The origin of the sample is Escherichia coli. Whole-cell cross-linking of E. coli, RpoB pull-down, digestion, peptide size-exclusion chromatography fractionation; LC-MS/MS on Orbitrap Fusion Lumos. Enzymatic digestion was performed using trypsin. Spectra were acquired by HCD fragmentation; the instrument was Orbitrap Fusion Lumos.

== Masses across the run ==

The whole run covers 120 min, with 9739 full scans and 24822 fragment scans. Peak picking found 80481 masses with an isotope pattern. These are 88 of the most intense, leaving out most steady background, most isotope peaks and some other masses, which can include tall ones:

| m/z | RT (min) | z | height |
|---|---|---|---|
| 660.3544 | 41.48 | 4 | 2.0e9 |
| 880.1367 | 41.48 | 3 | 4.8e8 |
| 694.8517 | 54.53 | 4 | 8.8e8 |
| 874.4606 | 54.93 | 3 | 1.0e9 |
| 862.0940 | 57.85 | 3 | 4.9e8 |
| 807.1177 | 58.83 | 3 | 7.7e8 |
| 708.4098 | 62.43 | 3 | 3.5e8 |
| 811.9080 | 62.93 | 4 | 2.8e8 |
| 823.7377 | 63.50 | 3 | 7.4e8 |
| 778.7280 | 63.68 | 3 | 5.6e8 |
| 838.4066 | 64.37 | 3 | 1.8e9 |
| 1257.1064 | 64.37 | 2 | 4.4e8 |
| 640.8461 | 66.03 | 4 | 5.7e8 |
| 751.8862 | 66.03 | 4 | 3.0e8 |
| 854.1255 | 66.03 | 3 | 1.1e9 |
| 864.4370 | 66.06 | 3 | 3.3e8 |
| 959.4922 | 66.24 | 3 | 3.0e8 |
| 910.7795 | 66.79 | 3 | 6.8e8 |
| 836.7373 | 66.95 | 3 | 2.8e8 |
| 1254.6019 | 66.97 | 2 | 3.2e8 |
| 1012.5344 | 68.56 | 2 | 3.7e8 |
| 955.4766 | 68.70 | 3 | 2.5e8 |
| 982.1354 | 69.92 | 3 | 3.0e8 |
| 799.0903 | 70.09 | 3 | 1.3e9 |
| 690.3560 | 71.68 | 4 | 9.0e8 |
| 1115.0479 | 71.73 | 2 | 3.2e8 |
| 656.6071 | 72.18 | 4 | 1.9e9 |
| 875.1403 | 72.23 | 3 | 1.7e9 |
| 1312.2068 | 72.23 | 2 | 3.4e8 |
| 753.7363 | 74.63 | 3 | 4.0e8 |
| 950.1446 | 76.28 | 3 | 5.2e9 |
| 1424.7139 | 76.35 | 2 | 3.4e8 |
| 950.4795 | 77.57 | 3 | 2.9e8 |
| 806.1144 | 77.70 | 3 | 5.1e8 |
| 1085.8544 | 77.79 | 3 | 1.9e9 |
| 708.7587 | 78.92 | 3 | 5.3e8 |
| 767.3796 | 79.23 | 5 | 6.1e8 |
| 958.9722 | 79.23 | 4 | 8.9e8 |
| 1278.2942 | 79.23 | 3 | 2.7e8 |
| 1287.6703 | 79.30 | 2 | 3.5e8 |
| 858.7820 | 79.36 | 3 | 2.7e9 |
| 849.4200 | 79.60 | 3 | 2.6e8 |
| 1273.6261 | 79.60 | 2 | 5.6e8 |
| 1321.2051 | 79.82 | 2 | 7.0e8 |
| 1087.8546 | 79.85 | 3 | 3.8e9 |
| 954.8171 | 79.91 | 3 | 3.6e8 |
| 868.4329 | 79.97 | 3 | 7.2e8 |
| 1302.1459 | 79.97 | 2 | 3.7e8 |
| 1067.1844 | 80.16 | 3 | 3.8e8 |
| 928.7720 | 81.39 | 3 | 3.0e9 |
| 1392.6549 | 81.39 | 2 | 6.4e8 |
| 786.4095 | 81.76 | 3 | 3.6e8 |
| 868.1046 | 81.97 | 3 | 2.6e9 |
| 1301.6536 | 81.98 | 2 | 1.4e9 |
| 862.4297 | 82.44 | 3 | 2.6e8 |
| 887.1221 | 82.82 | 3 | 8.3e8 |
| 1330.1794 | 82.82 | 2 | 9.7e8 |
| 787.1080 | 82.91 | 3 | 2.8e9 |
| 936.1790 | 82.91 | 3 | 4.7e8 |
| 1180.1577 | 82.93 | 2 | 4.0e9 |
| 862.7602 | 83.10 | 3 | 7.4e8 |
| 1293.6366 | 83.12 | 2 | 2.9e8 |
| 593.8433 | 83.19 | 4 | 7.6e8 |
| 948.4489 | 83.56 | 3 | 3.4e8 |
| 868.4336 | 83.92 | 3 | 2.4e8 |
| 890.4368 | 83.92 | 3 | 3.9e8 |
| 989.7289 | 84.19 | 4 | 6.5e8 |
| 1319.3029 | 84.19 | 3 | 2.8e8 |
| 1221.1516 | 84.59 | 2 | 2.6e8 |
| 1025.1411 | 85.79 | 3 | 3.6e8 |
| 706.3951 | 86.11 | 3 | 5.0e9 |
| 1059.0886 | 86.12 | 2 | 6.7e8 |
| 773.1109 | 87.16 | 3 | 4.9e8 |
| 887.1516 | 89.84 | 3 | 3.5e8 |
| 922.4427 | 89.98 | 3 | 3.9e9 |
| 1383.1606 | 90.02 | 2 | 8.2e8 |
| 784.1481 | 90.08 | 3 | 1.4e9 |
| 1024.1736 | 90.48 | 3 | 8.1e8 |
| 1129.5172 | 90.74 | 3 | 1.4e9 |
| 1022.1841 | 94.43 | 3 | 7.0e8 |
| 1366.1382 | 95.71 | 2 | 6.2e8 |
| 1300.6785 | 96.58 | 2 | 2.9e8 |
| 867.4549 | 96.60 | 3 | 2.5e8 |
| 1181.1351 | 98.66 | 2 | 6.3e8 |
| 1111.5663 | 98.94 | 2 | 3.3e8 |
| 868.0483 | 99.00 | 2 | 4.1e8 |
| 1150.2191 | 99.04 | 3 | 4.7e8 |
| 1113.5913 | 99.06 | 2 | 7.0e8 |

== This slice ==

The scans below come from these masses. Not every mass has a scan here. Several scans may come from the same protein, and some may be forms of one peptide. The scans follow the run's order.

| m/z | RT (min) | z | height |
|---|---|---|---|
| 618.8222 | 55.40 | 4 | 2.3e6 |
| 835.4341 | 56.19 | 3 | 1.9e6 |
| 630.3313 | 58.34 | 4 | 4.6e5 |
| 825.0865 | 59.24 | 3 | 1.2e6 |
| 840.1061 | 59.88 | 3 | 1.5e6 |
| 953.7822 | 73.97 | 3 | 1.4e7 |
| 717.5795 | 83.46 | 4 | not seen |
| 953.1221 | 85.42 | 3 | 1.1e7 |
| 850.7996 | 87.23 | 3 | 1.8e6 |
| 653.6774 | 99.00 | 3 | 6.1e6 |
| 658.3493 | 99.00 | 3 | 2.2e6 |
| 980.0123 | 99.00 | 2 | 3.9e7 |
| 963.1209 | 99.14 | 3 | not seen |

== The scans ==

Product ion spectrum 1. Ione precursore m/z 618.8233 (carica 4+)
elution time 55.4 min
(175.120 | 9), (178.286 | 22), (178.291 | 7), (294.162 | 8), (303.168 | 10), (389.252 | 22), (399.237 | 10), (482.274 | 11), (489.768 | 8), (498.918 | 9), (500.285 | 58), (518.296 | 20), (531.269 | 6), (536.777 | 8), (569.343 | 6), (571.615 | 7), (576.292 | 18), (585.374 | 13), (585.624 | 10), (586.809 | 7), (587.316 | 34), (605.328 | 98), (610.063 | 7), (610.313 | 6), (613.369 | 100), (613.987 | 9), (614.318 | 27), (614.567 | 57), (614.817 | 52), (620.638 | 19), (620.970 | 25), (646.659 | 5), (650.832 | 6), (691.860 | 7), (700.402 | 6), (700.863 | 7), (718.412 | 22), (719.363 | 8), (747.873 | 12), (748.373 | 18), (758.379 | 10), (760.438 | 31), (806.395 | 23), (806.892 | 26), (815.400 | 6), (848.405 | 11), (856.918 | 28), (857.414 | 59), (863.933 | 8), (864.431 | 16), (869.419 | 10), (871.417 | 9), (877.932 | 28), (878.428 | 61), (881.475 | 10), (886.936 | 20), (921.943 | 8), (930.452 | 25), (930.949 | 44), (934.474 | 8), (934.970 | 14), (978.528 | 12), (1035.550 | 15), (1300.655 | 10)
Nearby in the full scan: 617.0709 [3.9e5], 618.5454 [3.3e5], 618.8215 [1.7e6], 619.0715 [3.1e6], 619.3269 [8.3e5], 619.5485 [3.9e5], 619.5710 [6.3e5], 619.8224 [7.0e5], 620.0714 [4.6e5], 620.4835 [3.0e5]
Rank 1: RIETLFT[Dehydrated]NDLDHGPYISETLR
Chance of being right: 75%
Other candidates: RIETLFTND[Dehydrated]LDHGPYISETLR (10%)
Source protein: DNA-directed RNA polymerase subunit beta (rpoB, P0A8V4)
Fragment assignments for the leading candidate: y1 (175.120), y5-H2O(2+) (294.162), y5(2+) (303.168), y3 (389.252), b3 (399.237), b4-H2O (482.274), y8(2+) (489.768), b13(3+) (498.918), b4 (500.285), y4 (518.296), b14(3+) (531.269), b9(2+) (536.777), y15(3+) (571.615), a5 (585.374), b15(3+) (585.624), y10(2+) (586.809), y5-H2O (587.316), y5 (605.328), b5 (613.369), p-H2O(4+) (614.318), p-NH3(4+) (614.567), p-NH3(4+) 13C (614.817), y16(3+) (620.638), y16(3+) 13C (620.970), b11(2+) (650.832), y12-H2O(2+) (691.860), y6-H2O (700.402), y12(2+) (700.863), y6 (718.412), b12(2+) (719.363), b13(2+) (747.873), b13(2+) 13C (748.373), y13(2+) (758.379), b6 (760.438), y14-H2O(2+) (806.395), y14-NH3(2+) (806.892), y14(2+) (815.400), y15-NH3(2+) (848.405), y15(2+) (856.918), b15-NH3(2+) (869.419), b15(2+) (877.932), y7 (881.475), y16-NH3(2+) (921.943), y16(2+) (930.452), y16(2+) 13C (930.949), b16(2+) (934.474), b16(2+) 13C (934.970), y8 (978.528), y9 (1035.550), b11 (1300.655)

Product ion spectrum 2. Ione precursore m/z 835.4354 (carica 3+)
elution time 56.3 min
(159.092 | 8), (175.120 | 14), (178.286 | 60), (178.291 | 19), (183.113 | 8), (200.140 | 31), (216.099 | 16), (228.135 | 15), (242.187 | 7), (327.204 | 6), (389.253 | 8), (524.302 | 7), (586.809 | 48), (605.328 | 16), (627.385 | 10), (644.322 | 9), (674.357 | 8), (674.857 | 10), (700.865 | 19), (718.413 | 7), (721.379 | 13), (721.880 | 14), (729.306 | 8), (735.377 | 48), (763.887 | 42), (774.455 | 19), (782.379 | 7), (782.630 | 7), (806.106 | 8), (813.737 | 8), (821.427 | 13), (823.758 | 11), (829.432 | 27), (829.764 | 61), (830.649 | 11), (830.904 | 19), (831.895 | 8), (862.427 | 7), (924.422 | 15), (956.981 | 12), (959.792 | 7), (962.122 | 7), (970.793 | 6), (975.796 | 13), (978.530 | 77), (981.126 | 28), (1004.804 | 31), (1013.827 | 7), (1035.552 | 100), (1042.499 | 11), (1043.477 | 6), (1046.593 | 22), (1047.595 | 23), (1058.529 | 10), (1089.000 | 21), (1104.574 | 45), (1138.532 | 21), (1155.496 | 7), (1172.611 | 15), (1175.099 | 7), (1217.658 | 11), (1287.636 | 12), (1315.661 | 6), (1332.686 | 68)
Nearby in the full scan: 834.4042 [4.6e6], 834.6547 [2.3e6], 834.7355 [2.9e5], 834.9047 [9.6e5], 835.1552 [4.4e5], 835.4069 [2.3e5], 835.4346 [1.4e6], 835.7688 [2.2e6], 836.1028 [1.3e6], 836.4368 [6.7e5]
Rank 1: RIE[Methyl]TLFTNDLDHGPYISETLR
Chance of being right: 55%
Other candidates: R[Methyl]IETLFTNDLDHGPYISETLR (30%)
Source protein: DNA-directed RNA polymerase subunit beta (rpoB, P0A8V4)
Fragment assignments for the leading candidate: y1 (175.120), TN internal (216.099), y3 (389.253), y10(2+) (586.809), y5 (605.328), b5 (627.385), y11(2+) (644.322), y12(2+) (700.865), y6 (718.413), b12(2+) (735.377), b13(2+) (763.887), b6 (774.455), p-H2O(3+) (829.432), p-NH3(3+) (829.764), y8 (978.530), y9 (1035.552), b18(2+) (1058.529), b9 (1104.574), y10 (1172.611), b10 (1217.658), y11 (1287.636), b11-NH3 (1315.661), b11 (1332.686)

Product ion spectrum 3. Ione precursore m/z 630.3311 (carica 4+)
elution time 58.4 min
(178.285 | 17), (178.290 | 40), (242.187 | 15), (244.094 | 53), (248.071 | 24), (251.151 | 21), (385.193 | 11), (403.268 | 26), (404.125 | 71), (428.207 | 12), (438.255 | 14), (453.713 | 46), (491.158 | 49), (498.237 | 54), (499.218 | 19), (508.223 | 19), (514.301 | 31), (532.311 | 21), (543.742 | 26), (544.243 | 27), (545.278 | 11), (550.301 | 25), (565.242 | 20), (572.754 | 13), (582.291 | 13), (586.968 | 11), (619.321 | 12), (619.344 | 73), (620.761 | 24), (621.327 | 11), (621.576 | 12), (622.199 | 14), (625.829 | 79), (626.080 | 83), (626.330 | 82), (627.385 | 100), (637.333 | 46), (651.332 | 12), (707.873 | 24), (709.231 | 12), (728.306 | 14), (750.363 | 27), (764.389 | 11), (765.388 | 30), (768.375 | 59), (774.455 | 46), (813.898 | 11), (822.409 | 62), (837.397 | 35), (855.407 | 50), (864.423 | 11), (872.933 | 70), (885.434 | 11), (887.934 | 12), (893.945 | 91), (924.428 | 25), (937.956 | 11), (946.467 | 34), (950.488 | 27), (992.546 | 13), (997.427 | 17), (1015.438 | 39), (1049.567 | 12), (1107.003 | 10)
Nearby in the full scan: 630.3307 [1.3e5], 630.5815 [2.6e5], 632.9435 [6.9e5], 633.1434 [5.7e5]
Rank 1: RIE[Methyl]TLFTNDLDHGPYISETLR[Methyl]
Chance of being right: 30%
Other candidates: RIE[Methyl]TLFTNDLDHGPYISE[Methyl]TLR (25%); R[Methyl]IETLFTNDLDHGPYISETLR[Methyl] (15%); R[Methyl]IETLFTNDLDHGPYISE[Methyl]TLR (15%)
Source protein: DNA-directed RNA polymerase subunit beta (rpoB, P0A8V4)
Fragment assignments for the leading candidate: y3 (403.268), b7(2+) (438.255), b4 (514.301), y4 (532.311), y15(3+) (582.291), y5 (619.344), p-H2O(4+) (625.829), p-NH3(4+) (626.080), p-NH3(4+) 13C (626.330), b5 (627.385), y11(2+) (651.332), y12(2+) (707.873), y13(2+) (765.388), b6 (774.455), y14-NH3(2+) (813.898), y14(2+) (822.409), y15-NH3(2+) (864.423), y15(2+) (872.933), b15-NH3(2+) (885.434), b15(2+) (893.945), y16-NH3(2+) (937.956), y16(2+) (946.467), b16(2+) (950.488), y8 (992.546), y9 (1049.567)

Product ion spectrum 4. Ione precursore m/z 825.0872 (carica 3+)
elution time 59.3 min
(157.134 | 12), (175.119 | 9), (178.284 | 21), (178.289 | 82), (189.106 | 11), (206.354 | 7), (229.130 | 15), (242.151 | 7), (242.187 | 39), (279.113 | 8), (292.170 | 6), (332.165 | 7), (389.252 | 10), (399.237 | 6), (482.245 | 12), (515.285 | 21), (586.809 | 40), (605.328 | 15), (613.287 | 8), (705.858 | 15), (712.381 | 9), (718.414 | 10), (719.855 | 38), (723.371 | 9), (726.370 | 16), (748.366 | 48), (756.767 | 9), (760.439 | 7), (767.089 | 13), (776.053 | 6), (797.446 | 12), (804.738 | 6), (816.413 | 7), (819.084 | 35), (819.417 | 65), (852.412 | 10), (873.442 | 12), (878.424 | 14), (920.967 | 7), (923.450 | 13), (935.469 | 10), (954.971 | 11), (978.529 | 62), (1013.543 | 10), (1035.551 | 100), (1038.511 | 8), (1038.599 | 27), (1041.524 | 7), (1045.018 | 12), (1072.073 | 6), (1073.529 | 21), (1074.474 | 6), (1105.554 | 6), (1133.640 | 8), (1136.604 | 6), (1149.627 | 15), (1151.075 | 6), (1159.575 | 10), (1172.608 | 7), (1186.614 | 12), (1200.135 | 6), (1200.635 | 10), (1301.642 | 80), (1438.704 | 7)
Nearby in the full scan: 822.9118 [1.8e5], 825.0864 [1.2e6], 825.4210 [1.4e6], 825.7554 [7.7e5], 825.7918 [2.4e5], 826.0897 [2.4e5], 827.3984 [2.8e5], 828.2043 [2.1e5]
Rank 1: RIETLFTN[Ammonia-loss]DLDHGPYISETLR
Chance of being right: 70%
Source protein: DNA-directed RNA polymerase subunit beta (rpoB, P0A8V4), if the peptide is right
Fragment assignments: y1 (175.119), y3 (389.252), b3 (399.237), y10(2+) (586.809), y5 (605.328), y6 (718.414), b12(2+) (719.855), b13(2+) (748.366), b6 (760.439), p-H2O(3+) (819.084), p-NH3(3+) (819.417), b15(2+) (878.424), y8 (978.529), y9 (1035.551), b9 (1073.529), y10 (1172.608), b10 (1186.614), b11 (1301.642), b12 (1438.704)

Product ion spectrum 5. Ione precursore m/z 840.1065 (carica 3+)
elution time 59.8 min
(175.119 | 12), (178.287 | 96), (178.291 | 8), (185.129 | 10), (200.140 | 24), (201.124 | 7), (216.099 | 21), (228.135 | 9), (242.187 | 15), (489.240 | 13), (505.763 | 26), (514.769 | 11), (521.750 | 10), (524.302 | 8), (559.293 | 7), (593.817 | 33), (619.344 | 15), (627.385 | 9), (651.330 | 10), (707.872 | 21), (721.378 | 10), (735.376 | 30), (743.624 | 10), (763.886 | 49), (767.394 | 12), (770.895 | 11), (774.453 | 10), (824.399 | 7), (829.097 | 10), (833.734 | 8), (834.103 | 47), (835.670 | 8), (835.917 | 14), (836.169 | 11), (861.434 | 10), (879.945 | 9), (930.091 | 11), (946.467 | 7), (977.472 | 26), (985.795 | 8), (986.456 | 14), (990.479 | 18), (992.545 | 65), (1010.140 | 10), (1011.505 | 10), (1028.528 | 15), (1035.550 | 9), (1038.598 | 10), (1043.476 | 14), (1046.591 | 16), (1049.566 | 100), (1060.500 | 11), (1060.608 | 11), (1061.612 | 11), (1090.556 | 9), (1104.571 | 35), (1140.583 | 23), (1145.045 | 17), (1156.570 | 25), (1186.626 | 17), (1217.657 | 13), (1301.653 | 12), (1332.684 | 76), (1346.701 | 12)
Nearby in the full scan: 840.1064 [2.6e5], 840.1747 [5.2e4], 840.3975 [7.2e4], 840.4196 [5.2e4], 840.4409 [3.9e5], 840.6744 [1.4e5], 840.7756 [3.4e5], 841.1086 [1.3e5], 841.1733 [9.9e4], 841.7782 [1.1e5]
Rank 1: RIE[Methyl]TLFTNDLDHGPYISE[Methyl]TLR
Chance of being right: 25%
Other candidates: R[Methyl]IETLFTNDLDHGPYISE[Methyl]TLR (15%)
Source protein: DNA-directed RNA polymerase subunit beta (rpoB, P0A8V4), if the peptide is right
Fragment assignments for the leading candidate: y1 (175.119), IS internal (201.124), TN internal (216.099), y10(2+) (593.817), y5 (619.344), b5 (627.385), y11(2+) (651.330), y12(2+) (707.872), b12(2+) (735.376), b13(2+) (763.886), b6 (774.453), p-H2O(3+) (834.103), y16(2+) (946.467), y8 (992.545), y9 (1049.566), b9 (1104.571), y10 (1186.626), b10 (1217.657), y11 (1301.653), b11 (1332.684)

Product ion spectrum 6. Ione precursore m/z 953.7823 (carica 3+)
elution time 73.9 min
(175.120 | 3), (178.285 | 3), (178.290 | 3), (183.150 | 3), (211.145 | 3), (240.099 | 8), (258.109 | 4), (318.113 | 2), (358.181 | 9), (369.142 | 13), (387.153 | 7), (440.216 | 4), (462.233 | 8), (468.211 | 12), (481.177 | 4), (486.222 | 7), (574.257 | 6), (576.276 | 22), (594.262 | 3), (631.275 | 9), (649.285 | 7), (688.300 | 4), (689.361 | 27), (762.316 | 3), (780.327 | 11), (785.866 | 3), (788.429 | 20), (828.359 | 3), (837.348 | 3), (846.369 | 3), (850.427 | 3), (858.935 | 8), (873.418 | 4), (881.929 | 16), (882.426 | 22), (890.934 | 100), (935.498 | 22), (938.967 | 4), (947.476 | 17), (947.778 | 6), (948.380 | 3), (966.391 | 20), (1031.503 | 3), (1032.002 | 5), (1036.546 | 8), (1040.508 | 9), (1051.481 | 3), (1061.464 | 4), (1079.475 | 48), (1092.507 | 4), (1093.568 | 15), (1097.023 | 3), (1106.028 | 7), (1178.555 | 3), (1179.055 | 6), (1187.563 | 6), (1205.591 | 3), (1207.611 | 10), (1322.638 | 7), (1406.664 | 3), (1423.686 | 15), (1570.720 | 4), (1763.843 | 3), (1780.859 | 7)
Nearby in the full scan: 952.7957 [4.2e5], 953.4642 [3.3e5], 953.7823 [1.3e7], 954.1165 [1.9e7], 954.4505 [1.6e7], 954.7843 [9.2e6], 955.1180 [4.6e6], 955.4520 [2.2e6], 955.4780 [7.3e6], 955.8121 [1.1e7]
Rank 1: EQEVYMGEIPLM[Oxidation]TDNGTFVINGTER
Chance of being right: 99%
Source protein: DNA-directed RNA polymerase subunit beta (rpoB, P0A8V4)
Fragment assignments: y1 (175.120), IP-CO internal (183.150), IP internal (211.145), b2-H2O (240.099), b2 (258.109), MGE internal (318.113), PLM[Oxidation] internal (358.181), b3-H2O (369.142), b3 (387.153), y4 (462.233), b4-H2O (468.211), YMGE internal (481.177), b4 (486.222), PLM[Oxidation]TD internal (574.257), y5 (576.276), b5-H2O (631.275), b5 (649.285), PLM[Oxidation]TDN internal (688.300), y6 (689.361), b6-H2O (762.316), b6 (780.327), y14(2+) (785.866), y7 (788.429), b7 (837.348), y16-CH4SO(2+) (858.935), y16-H2O(2+) (881.929), y16-NH3(2+) (882.426), y16(2+) (890.934), y8 (935.498), y17-NH3(2+) (938.967), y17(2+) (947.476), p-H2O(3+) (947.778), b8-H2O (948.380), b8 (966.391), y19-H2O(2+) (1031.503), y19-NH3(2+) (1032.002), y9 (1036.546), y19(2+) (1040.508), a9 (1051.481), b9-H2O (1061.464), b9 (1079.475), y10 (1093.568), y20-H2O(2+) (1097.023), y20(2+) (1106.028), y21-H2O(2+) (1178.555), y21-NH3(2+) (1179.055), y21(2+) (1187.563), y11 (1207.611), y12 (1322.638), y13-NH3 (1406.664), y13 (1423.686), y14 (1570.720), y16-NH3 (1763.843), y16 (1780.859)

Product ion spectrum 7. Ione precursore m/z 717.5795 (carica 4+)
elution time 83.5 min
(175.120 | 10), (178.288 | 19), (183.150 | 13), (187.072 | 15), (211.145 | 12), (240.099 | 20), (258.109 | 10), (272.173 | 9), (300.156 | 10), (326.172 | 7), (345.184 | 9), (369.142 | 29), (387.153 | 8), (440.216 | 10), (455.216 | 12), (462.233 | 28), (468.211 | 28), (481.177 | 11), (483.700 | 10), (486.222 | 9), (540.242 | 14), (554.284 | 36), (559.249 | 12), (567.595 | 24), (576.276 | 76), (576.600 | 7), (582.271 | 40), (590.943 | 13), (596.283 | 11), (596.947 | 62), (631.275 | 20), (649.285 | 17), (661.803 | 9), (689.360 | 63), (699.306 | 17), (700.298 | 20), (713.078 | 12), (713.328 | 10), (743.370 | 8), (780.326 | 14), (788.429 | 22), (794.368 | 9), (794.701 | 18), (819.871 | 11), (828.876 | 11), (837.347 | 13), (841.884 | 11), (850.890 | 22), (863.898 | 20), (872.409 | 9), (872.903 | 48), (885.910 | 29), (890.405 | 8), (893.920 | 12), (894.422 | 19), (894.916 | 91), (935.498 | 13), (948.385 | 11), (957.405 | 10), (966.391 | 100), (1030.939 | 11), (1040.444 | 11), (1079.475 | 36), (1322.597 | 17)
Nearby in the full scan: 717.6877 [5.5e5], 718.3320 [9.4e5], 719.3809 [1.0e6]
Against scan 6, this peptide measures about 7.96 Da heavier. Recurring here: scan 6's b8, b9, y1, y4, y5, y6, y7 and y8. Shifted by that mass, divided by the ion's charge: scan 6's y16(2+) to 894.916.
Rank 1: EQEVYMGEIPLMTDNGTFVINGTER and an aluminium ion in place of three protons (+23.958 Da), position not fixed by the fragments
Chance of being right: 90%
Source protein: DNA-directed RNA polymerase subunit beta (rpoB, P0A8V4)
Fragment assignments: y1 (175.120), IP-CO internal (183.150), GE internal (187.072), IP internal (211.145), b2-H2O (240.099), b2 (258.109), GEI internal (300.156), y6(2+) (345.184), b3-H2O (369.142), b3 (387.153), y4 (462.233), b4-H2O (468.211), YMGE internal (481.177), b4 (486.222), y5-NH3 (559.249), y5 (576.276), b5-H2O (631.275), b5 (649.285), y6 (689.360), p-H2O(4+) (713.078), p-NH3(4+) (713.328), b6 (780.326), y7 (788.429), b7 (837.347), y16-H2O(2+) (885.910), y16(2+) (894.916), y8 (935.498), b8-H2O (948.385), b8 (966.391), b9 (1079.475)

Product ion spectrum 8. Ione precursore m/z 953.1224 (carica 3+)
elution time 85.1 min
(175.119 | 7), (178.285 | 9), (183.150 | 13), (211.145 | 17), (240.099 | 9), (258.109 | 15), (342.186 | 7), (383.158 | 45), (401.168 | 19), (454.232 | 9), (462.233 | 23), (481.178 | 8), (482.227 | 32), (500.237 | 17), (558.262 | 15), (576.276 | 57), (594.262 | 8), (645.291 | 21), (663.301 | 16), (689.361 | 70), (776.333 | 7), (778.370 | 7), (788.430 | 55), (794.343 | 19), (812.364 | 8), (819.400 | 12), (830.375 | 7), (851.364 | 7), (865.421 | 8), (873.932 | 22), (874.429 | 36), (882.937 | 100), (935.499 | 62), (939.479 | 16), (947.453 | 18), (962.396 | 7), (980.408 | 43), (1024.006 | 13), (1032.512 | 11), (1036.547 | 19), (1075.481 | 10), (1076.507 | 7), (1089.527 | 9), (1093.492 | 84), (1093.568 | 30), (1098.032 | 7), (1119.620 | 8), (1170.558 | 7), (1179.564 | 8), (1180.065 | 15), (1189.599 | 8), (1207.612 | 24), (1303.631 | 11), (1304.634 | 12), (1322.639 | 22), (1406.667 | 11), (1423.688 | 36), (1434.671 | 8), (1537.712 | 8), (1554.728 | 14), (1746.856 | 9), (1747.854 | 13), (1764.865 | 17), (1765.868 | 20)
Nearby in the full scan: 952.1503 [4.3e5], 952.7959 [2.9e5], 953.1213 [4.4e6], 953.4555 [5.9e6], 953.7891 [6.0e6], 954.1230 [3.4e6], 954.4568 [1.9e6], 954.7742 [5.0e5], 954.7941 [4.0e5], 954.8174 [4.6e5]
Relative to scan 6, this peptide measures about 1.98 Da lighter. The peaks in common include that scan's y6, y7, y8, y9, y10, y11, y12 and y13.
Rank 1: EQE[Methyl]VYMGEIPLMTDNGTFVINGTER
Chance of being right: 90%
Source protein: DNA-directed RNA polymerase subunit beta (rpoB, P0A8V4)
Fragment assignments: y1 (175.119), IP-CO internal (183.150), IP internal (211.145), b2-H2O (240.099), b2 (258.109), PLM internal (342.186), b3-H2O (383.158), b3 (401.168), y4 (462.233), YMGE internal (481.178), b4-H2O (482.227), b4 (500.237), y5-H2O (558.262), y5 (576.276), b5-H2O (645.291), b5 (663.301), y6 (689.361), b6-H2O (776.333), y7 (788.430), b6 (794.343), b7 (851.364), y16-H2O(2+) (873.932), y16-NH3(2+) (874.429), y16(2+) (882.937), y8 (935.499), y17(2+) (939.479), p-NH3(3+) (947.453), b8-H2O (962.396), b8 (980.408), y19-NH3(2+) (1024.006), y19(2+) (1032.512), y9 (1036.547), b9-H2O (1075.481), y20-NH3(2+) (1089.527), b9 (1093.492), y10 (1093.568), y20(2+) (1098.032), y21-H2O(2+) (1170.558), y21(2+) (1179.564), y21(2+) 13C (1180.065), y11-H2O (1189.599), y11 (1207.612), b11 (1303.631), y12-H2O (1304.634), y12 (1322.639), y13-NH3 (1406.667), y13 (1423.688), b12 (1434.671), y14-NH3 (1537.712), y14 (1554.728), y16-H2O (1746.856), y16-NH3 (1747.854), y16 (1764.865), y16 13C (1765.868)

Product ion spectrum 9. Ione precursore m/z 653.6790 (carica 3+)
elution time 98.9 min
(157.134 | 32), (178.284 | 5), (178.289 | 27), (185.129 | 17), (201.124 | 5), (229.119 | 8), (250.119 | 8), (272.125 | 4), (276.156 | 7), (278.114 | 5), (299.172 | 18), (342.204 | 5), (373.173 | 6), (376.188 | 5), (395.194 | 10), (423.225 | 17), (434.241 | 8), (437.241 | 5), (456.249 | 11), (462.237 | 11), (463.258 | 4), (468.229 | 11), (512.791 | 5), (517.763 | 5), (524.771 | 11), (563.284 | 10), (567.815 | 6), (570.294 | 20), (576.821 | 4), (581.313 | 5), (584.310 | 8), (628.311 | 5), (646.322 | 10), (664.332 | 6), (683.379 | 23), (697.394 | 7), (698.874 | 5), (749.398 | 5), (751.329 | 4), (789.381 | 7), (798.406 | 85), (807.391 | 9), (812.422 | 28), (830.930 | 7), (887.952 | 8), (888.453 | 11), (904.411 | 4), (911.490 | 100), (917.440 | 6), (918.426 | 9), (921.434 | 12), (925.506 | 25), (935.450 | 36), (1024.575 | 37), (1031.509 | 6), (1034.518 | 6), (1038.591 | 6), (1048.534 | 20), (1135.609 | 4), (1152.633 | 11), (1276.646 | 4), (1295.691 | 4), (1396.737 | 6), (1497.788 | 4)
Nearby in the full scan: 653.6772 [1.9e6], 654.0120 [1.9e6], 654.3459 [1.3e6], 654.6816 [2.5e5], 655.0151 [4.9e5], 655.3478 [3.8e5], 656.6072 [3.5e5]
Rank 1: ALNYTTE[Methyl]QILDLFFEK
Chance of being right: 90%
Source protein: DNA-directed RNA polymerase subunit beta (rpoB, P0A8V4)
Fragment assignments: a2 (157.134), b2 (185.129), LD-CO internal (201.124), LD internal (229.119), NY-CO internal (250.119), E[Methyl]Q internal (272.125), y2 (276.156), NY internal (278.114), b3 (299.172), ILD internal (342.204), TE[Methyl]Q internal (373.173), DLF internal (376.188), y3 (423.225), a4 (434.241), y7(2+) (456.249), b4 (462.237), y8(2+) (512.791), b5 (563.284), y9-H2O(2+) (567.815), y4 (570.294), y9(2+) (576.821), b6-H2O (646.322), b6 (664.332), y5 (683.379), y11(2+) (698.874), y12(2+) (749.398), b7-H2O (789.381), y6 (798.406), b7 (807.391), y13(2+) (830.930), y14(2+) (887.952), y14(2+) 13C (888.453), y7 (911.490), b8-H2O (917.440), b8-NH3 (918.426), b8 (935.450), y8 (1024.575), b9-NH3 (1031.509), b9 (1048.534), y9-NH3 (1135.609), y9 (1152.633), b11 (1276.646), y10 (1295.691), y11 (1396.737), y12 (1497.788)

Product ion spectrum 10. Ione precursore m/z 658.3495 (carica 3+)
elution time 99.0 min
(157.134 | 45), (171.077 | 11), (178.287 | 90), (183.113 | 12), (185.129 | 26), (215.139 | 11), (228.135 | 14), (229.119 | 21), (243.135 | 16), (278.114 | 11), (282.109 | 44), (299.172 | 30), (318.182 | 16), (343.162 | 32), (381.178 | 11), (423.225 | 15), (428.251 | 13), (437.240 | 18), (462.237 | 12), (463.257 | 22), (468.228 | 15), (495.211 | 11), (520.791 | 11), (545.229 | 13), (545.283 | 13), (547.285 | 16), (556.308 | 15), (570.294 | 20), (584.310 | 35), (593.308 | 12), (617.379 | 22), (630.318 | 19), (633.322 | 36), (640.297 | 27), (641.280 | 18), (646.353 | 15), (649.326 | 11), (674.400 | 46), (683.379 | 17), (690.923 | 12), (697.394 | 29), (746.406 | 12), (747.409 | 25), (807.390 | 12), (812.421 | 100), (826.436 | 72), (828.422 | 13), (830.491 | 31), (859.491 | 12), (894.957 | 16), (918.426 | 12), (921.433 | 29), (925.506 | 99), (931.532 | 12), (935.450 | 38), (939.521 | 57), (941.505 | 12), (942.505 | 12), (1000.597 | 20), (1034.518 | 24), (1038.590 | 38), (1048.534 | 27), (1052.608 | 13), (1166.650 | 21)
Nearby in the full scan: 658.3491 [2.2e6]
Against scan 9, this peptide measures about 14.01 Da heavier. Shared peaks include that scan's b2, b3, b4, b7, b8 and b9. Shifted by that mass: that scan's y3 to 437.240, y4 to 584.310, y5 to 697.394, y6 to 812.421, y7 to 925.506.
Rank 1: ALNYTTE[Methyl]QILDLFFE[Methyl]K
Chance of being right: 60%
Other candidates: ALNYTTE[Methyl]QILD[Methyl]LFFEK (25%)
Source protein: DNA-directed RNA polymerase subunit beta (rpoB, P0A8V4)
Fragment assignments for the leading candidate: a2 (157.134), b2 (185.129), b3 (299.172), y3 (437.240), b4 (462.237), y7(2+) (463.257), y4 (584.310), y10-H2O(2+) (646.353), y5 (697.394), b7 (807.390), y6 (812.421), y14(2+) (894.957), b8-NH3 (918.426), y7 (925.506), b8 (935.450), y15-H2O(2+) (942.505), y8 (1038.590), b9 (1048.534), y9 (1166.650)

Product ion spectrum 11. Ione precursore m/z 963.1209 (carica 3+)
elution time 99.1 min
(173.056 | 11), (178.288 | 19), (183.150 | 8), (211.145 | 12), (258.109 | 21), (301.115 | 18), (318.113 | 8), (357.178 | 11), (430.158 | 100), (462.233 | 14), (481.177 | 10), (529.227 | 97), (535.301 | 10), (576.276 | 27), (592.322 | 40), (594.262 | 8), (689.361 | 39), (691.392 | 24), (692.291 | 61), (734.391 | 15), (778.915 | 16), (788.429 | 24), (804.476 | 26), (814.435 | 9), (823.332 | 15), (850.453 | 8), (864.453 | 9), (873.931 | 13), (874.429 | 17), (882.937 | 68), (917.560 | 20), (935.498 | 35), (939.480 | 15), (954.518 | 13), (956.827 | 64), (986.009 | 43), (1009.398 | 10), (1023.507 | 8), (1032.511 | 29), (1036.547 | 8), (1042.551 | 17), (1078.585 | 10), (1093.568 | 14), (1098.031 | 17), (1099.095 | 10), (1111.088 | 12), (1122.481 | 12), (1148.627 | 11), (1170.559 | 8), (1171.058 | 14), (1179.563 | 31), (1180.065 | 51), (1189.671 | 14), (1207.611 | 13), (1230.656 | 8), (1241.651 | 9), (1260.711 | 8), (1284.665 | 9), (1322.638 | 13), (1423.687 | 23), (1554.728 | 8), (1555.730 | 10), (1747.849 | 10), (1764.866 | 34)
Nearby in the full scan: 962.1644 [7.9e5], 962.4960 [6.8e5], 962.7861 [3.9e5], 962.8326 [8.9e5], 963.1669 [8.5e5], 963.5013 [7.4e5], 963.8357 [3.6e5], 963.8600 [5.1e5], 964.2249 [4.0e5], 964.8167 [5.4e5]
Against scan 6, the neutral mass is about 28.02 Da heavier. The peaks in common include that scan's y6, y7, y8, y9, y10, y11, y12 and y13.
Rank 1: EQE[Methyl]VYM[Oxidation]GE[Methyl]IPLMTDNGTFVINGTER
Chance of being right: 65%
Other candidates: E[Methyl]QE[Methyl]VYM[Oxidation]GEIPLMTDNGTFVINGTER (15%)
Source protein: DNA-directed RNA polymerase subunit beta (rpoB, P0A8V4), if the peptide is right
Fragment assignments for the leading candidate: b2 (258.109), y4 (462.233), y5 (576.276), y6 (689.361), y7 (788.429), y16-H2O(2+) (873.931), y16-NH3(2+) (874.429), y16(2+) (882.937), y8 (935.498), y17(2+) (939.480), y9 (1036.547), y10 (1093.568), y11 (1207.611), y12 (1322.638), y13 (1423.687), y14 (1554.728), y14 13C (1555.730), y16-NH3 (1747.849), y16 (1764.866)

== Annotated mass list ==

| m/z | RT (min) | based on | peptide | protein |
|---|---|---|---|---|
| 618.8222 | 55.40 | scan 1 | RIETLFT[Dehydrated]NDLDHGPYISETLR (site uncertain) | rpoB |
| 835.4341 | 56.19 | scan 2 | RIE[Methyl]TLFTNDLDHGPYISETLR (site uncertain) | rpoB |
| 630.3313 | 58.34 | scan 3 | RIE[Methyl]TLFTNDLDHGPYISETLR[Methyl] (site uncertain) | rpoB |
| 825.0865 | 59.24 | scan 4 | RIETLFTN[Ammonia-loss]DLDHGPYISETLR (uncertain) | rpoB, if the peptide is right |
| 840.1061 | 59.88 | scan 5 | RIE[Methyl]TLFTNDLDHGPYISE[Methyl]TLR (only a guess) | rpoB, if the peptide is right |
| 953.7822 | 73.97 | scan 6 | EQEVYMGEIPLM[Oxidation]TDNGTFVINGTER | rpoB |
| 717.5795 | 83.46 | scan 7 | EQEVYMGEIPLMTDNGTFVINGTER + an aluminium ion in place of three protons (+23.958 Da) (site open) | rpoB |
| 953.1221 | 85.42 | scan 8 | EQE[Methyl]VYMGEIPLMTDNGTFVINGTER | rpoB |
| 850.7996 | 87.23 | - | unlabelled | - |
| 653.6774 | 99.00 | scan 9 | ALNYTTE[Methyl]QILDLFFEK | rpoB |
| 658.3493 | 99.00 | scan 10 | ALNYTTE[Methyl]QILDLFFE[Methyl]K (site uncertain) | rpoB |
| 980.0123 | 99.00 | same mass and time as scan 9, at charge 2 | ALNYTTE[Methyl]QILDLFFEK | rpoB |
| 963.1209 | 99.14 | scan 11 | EQE[Methyl]VYM[Oxidation]GE[Methyl]IPLMTDNGTFVINGTER (uncertain) | rpoB, if the peptide is right |

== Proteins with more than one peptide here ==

- Scans 1, 2, 3, 6, 7, 8, 9 and 10: 3 peptides of DNA-directed RNA polymerase subunit beta (rpoB, P0A8V4). These scans cover residues 119-143, 212-227 and 332-352 of its 1342 residues. Scans 4, 5 and 11 may belong here too.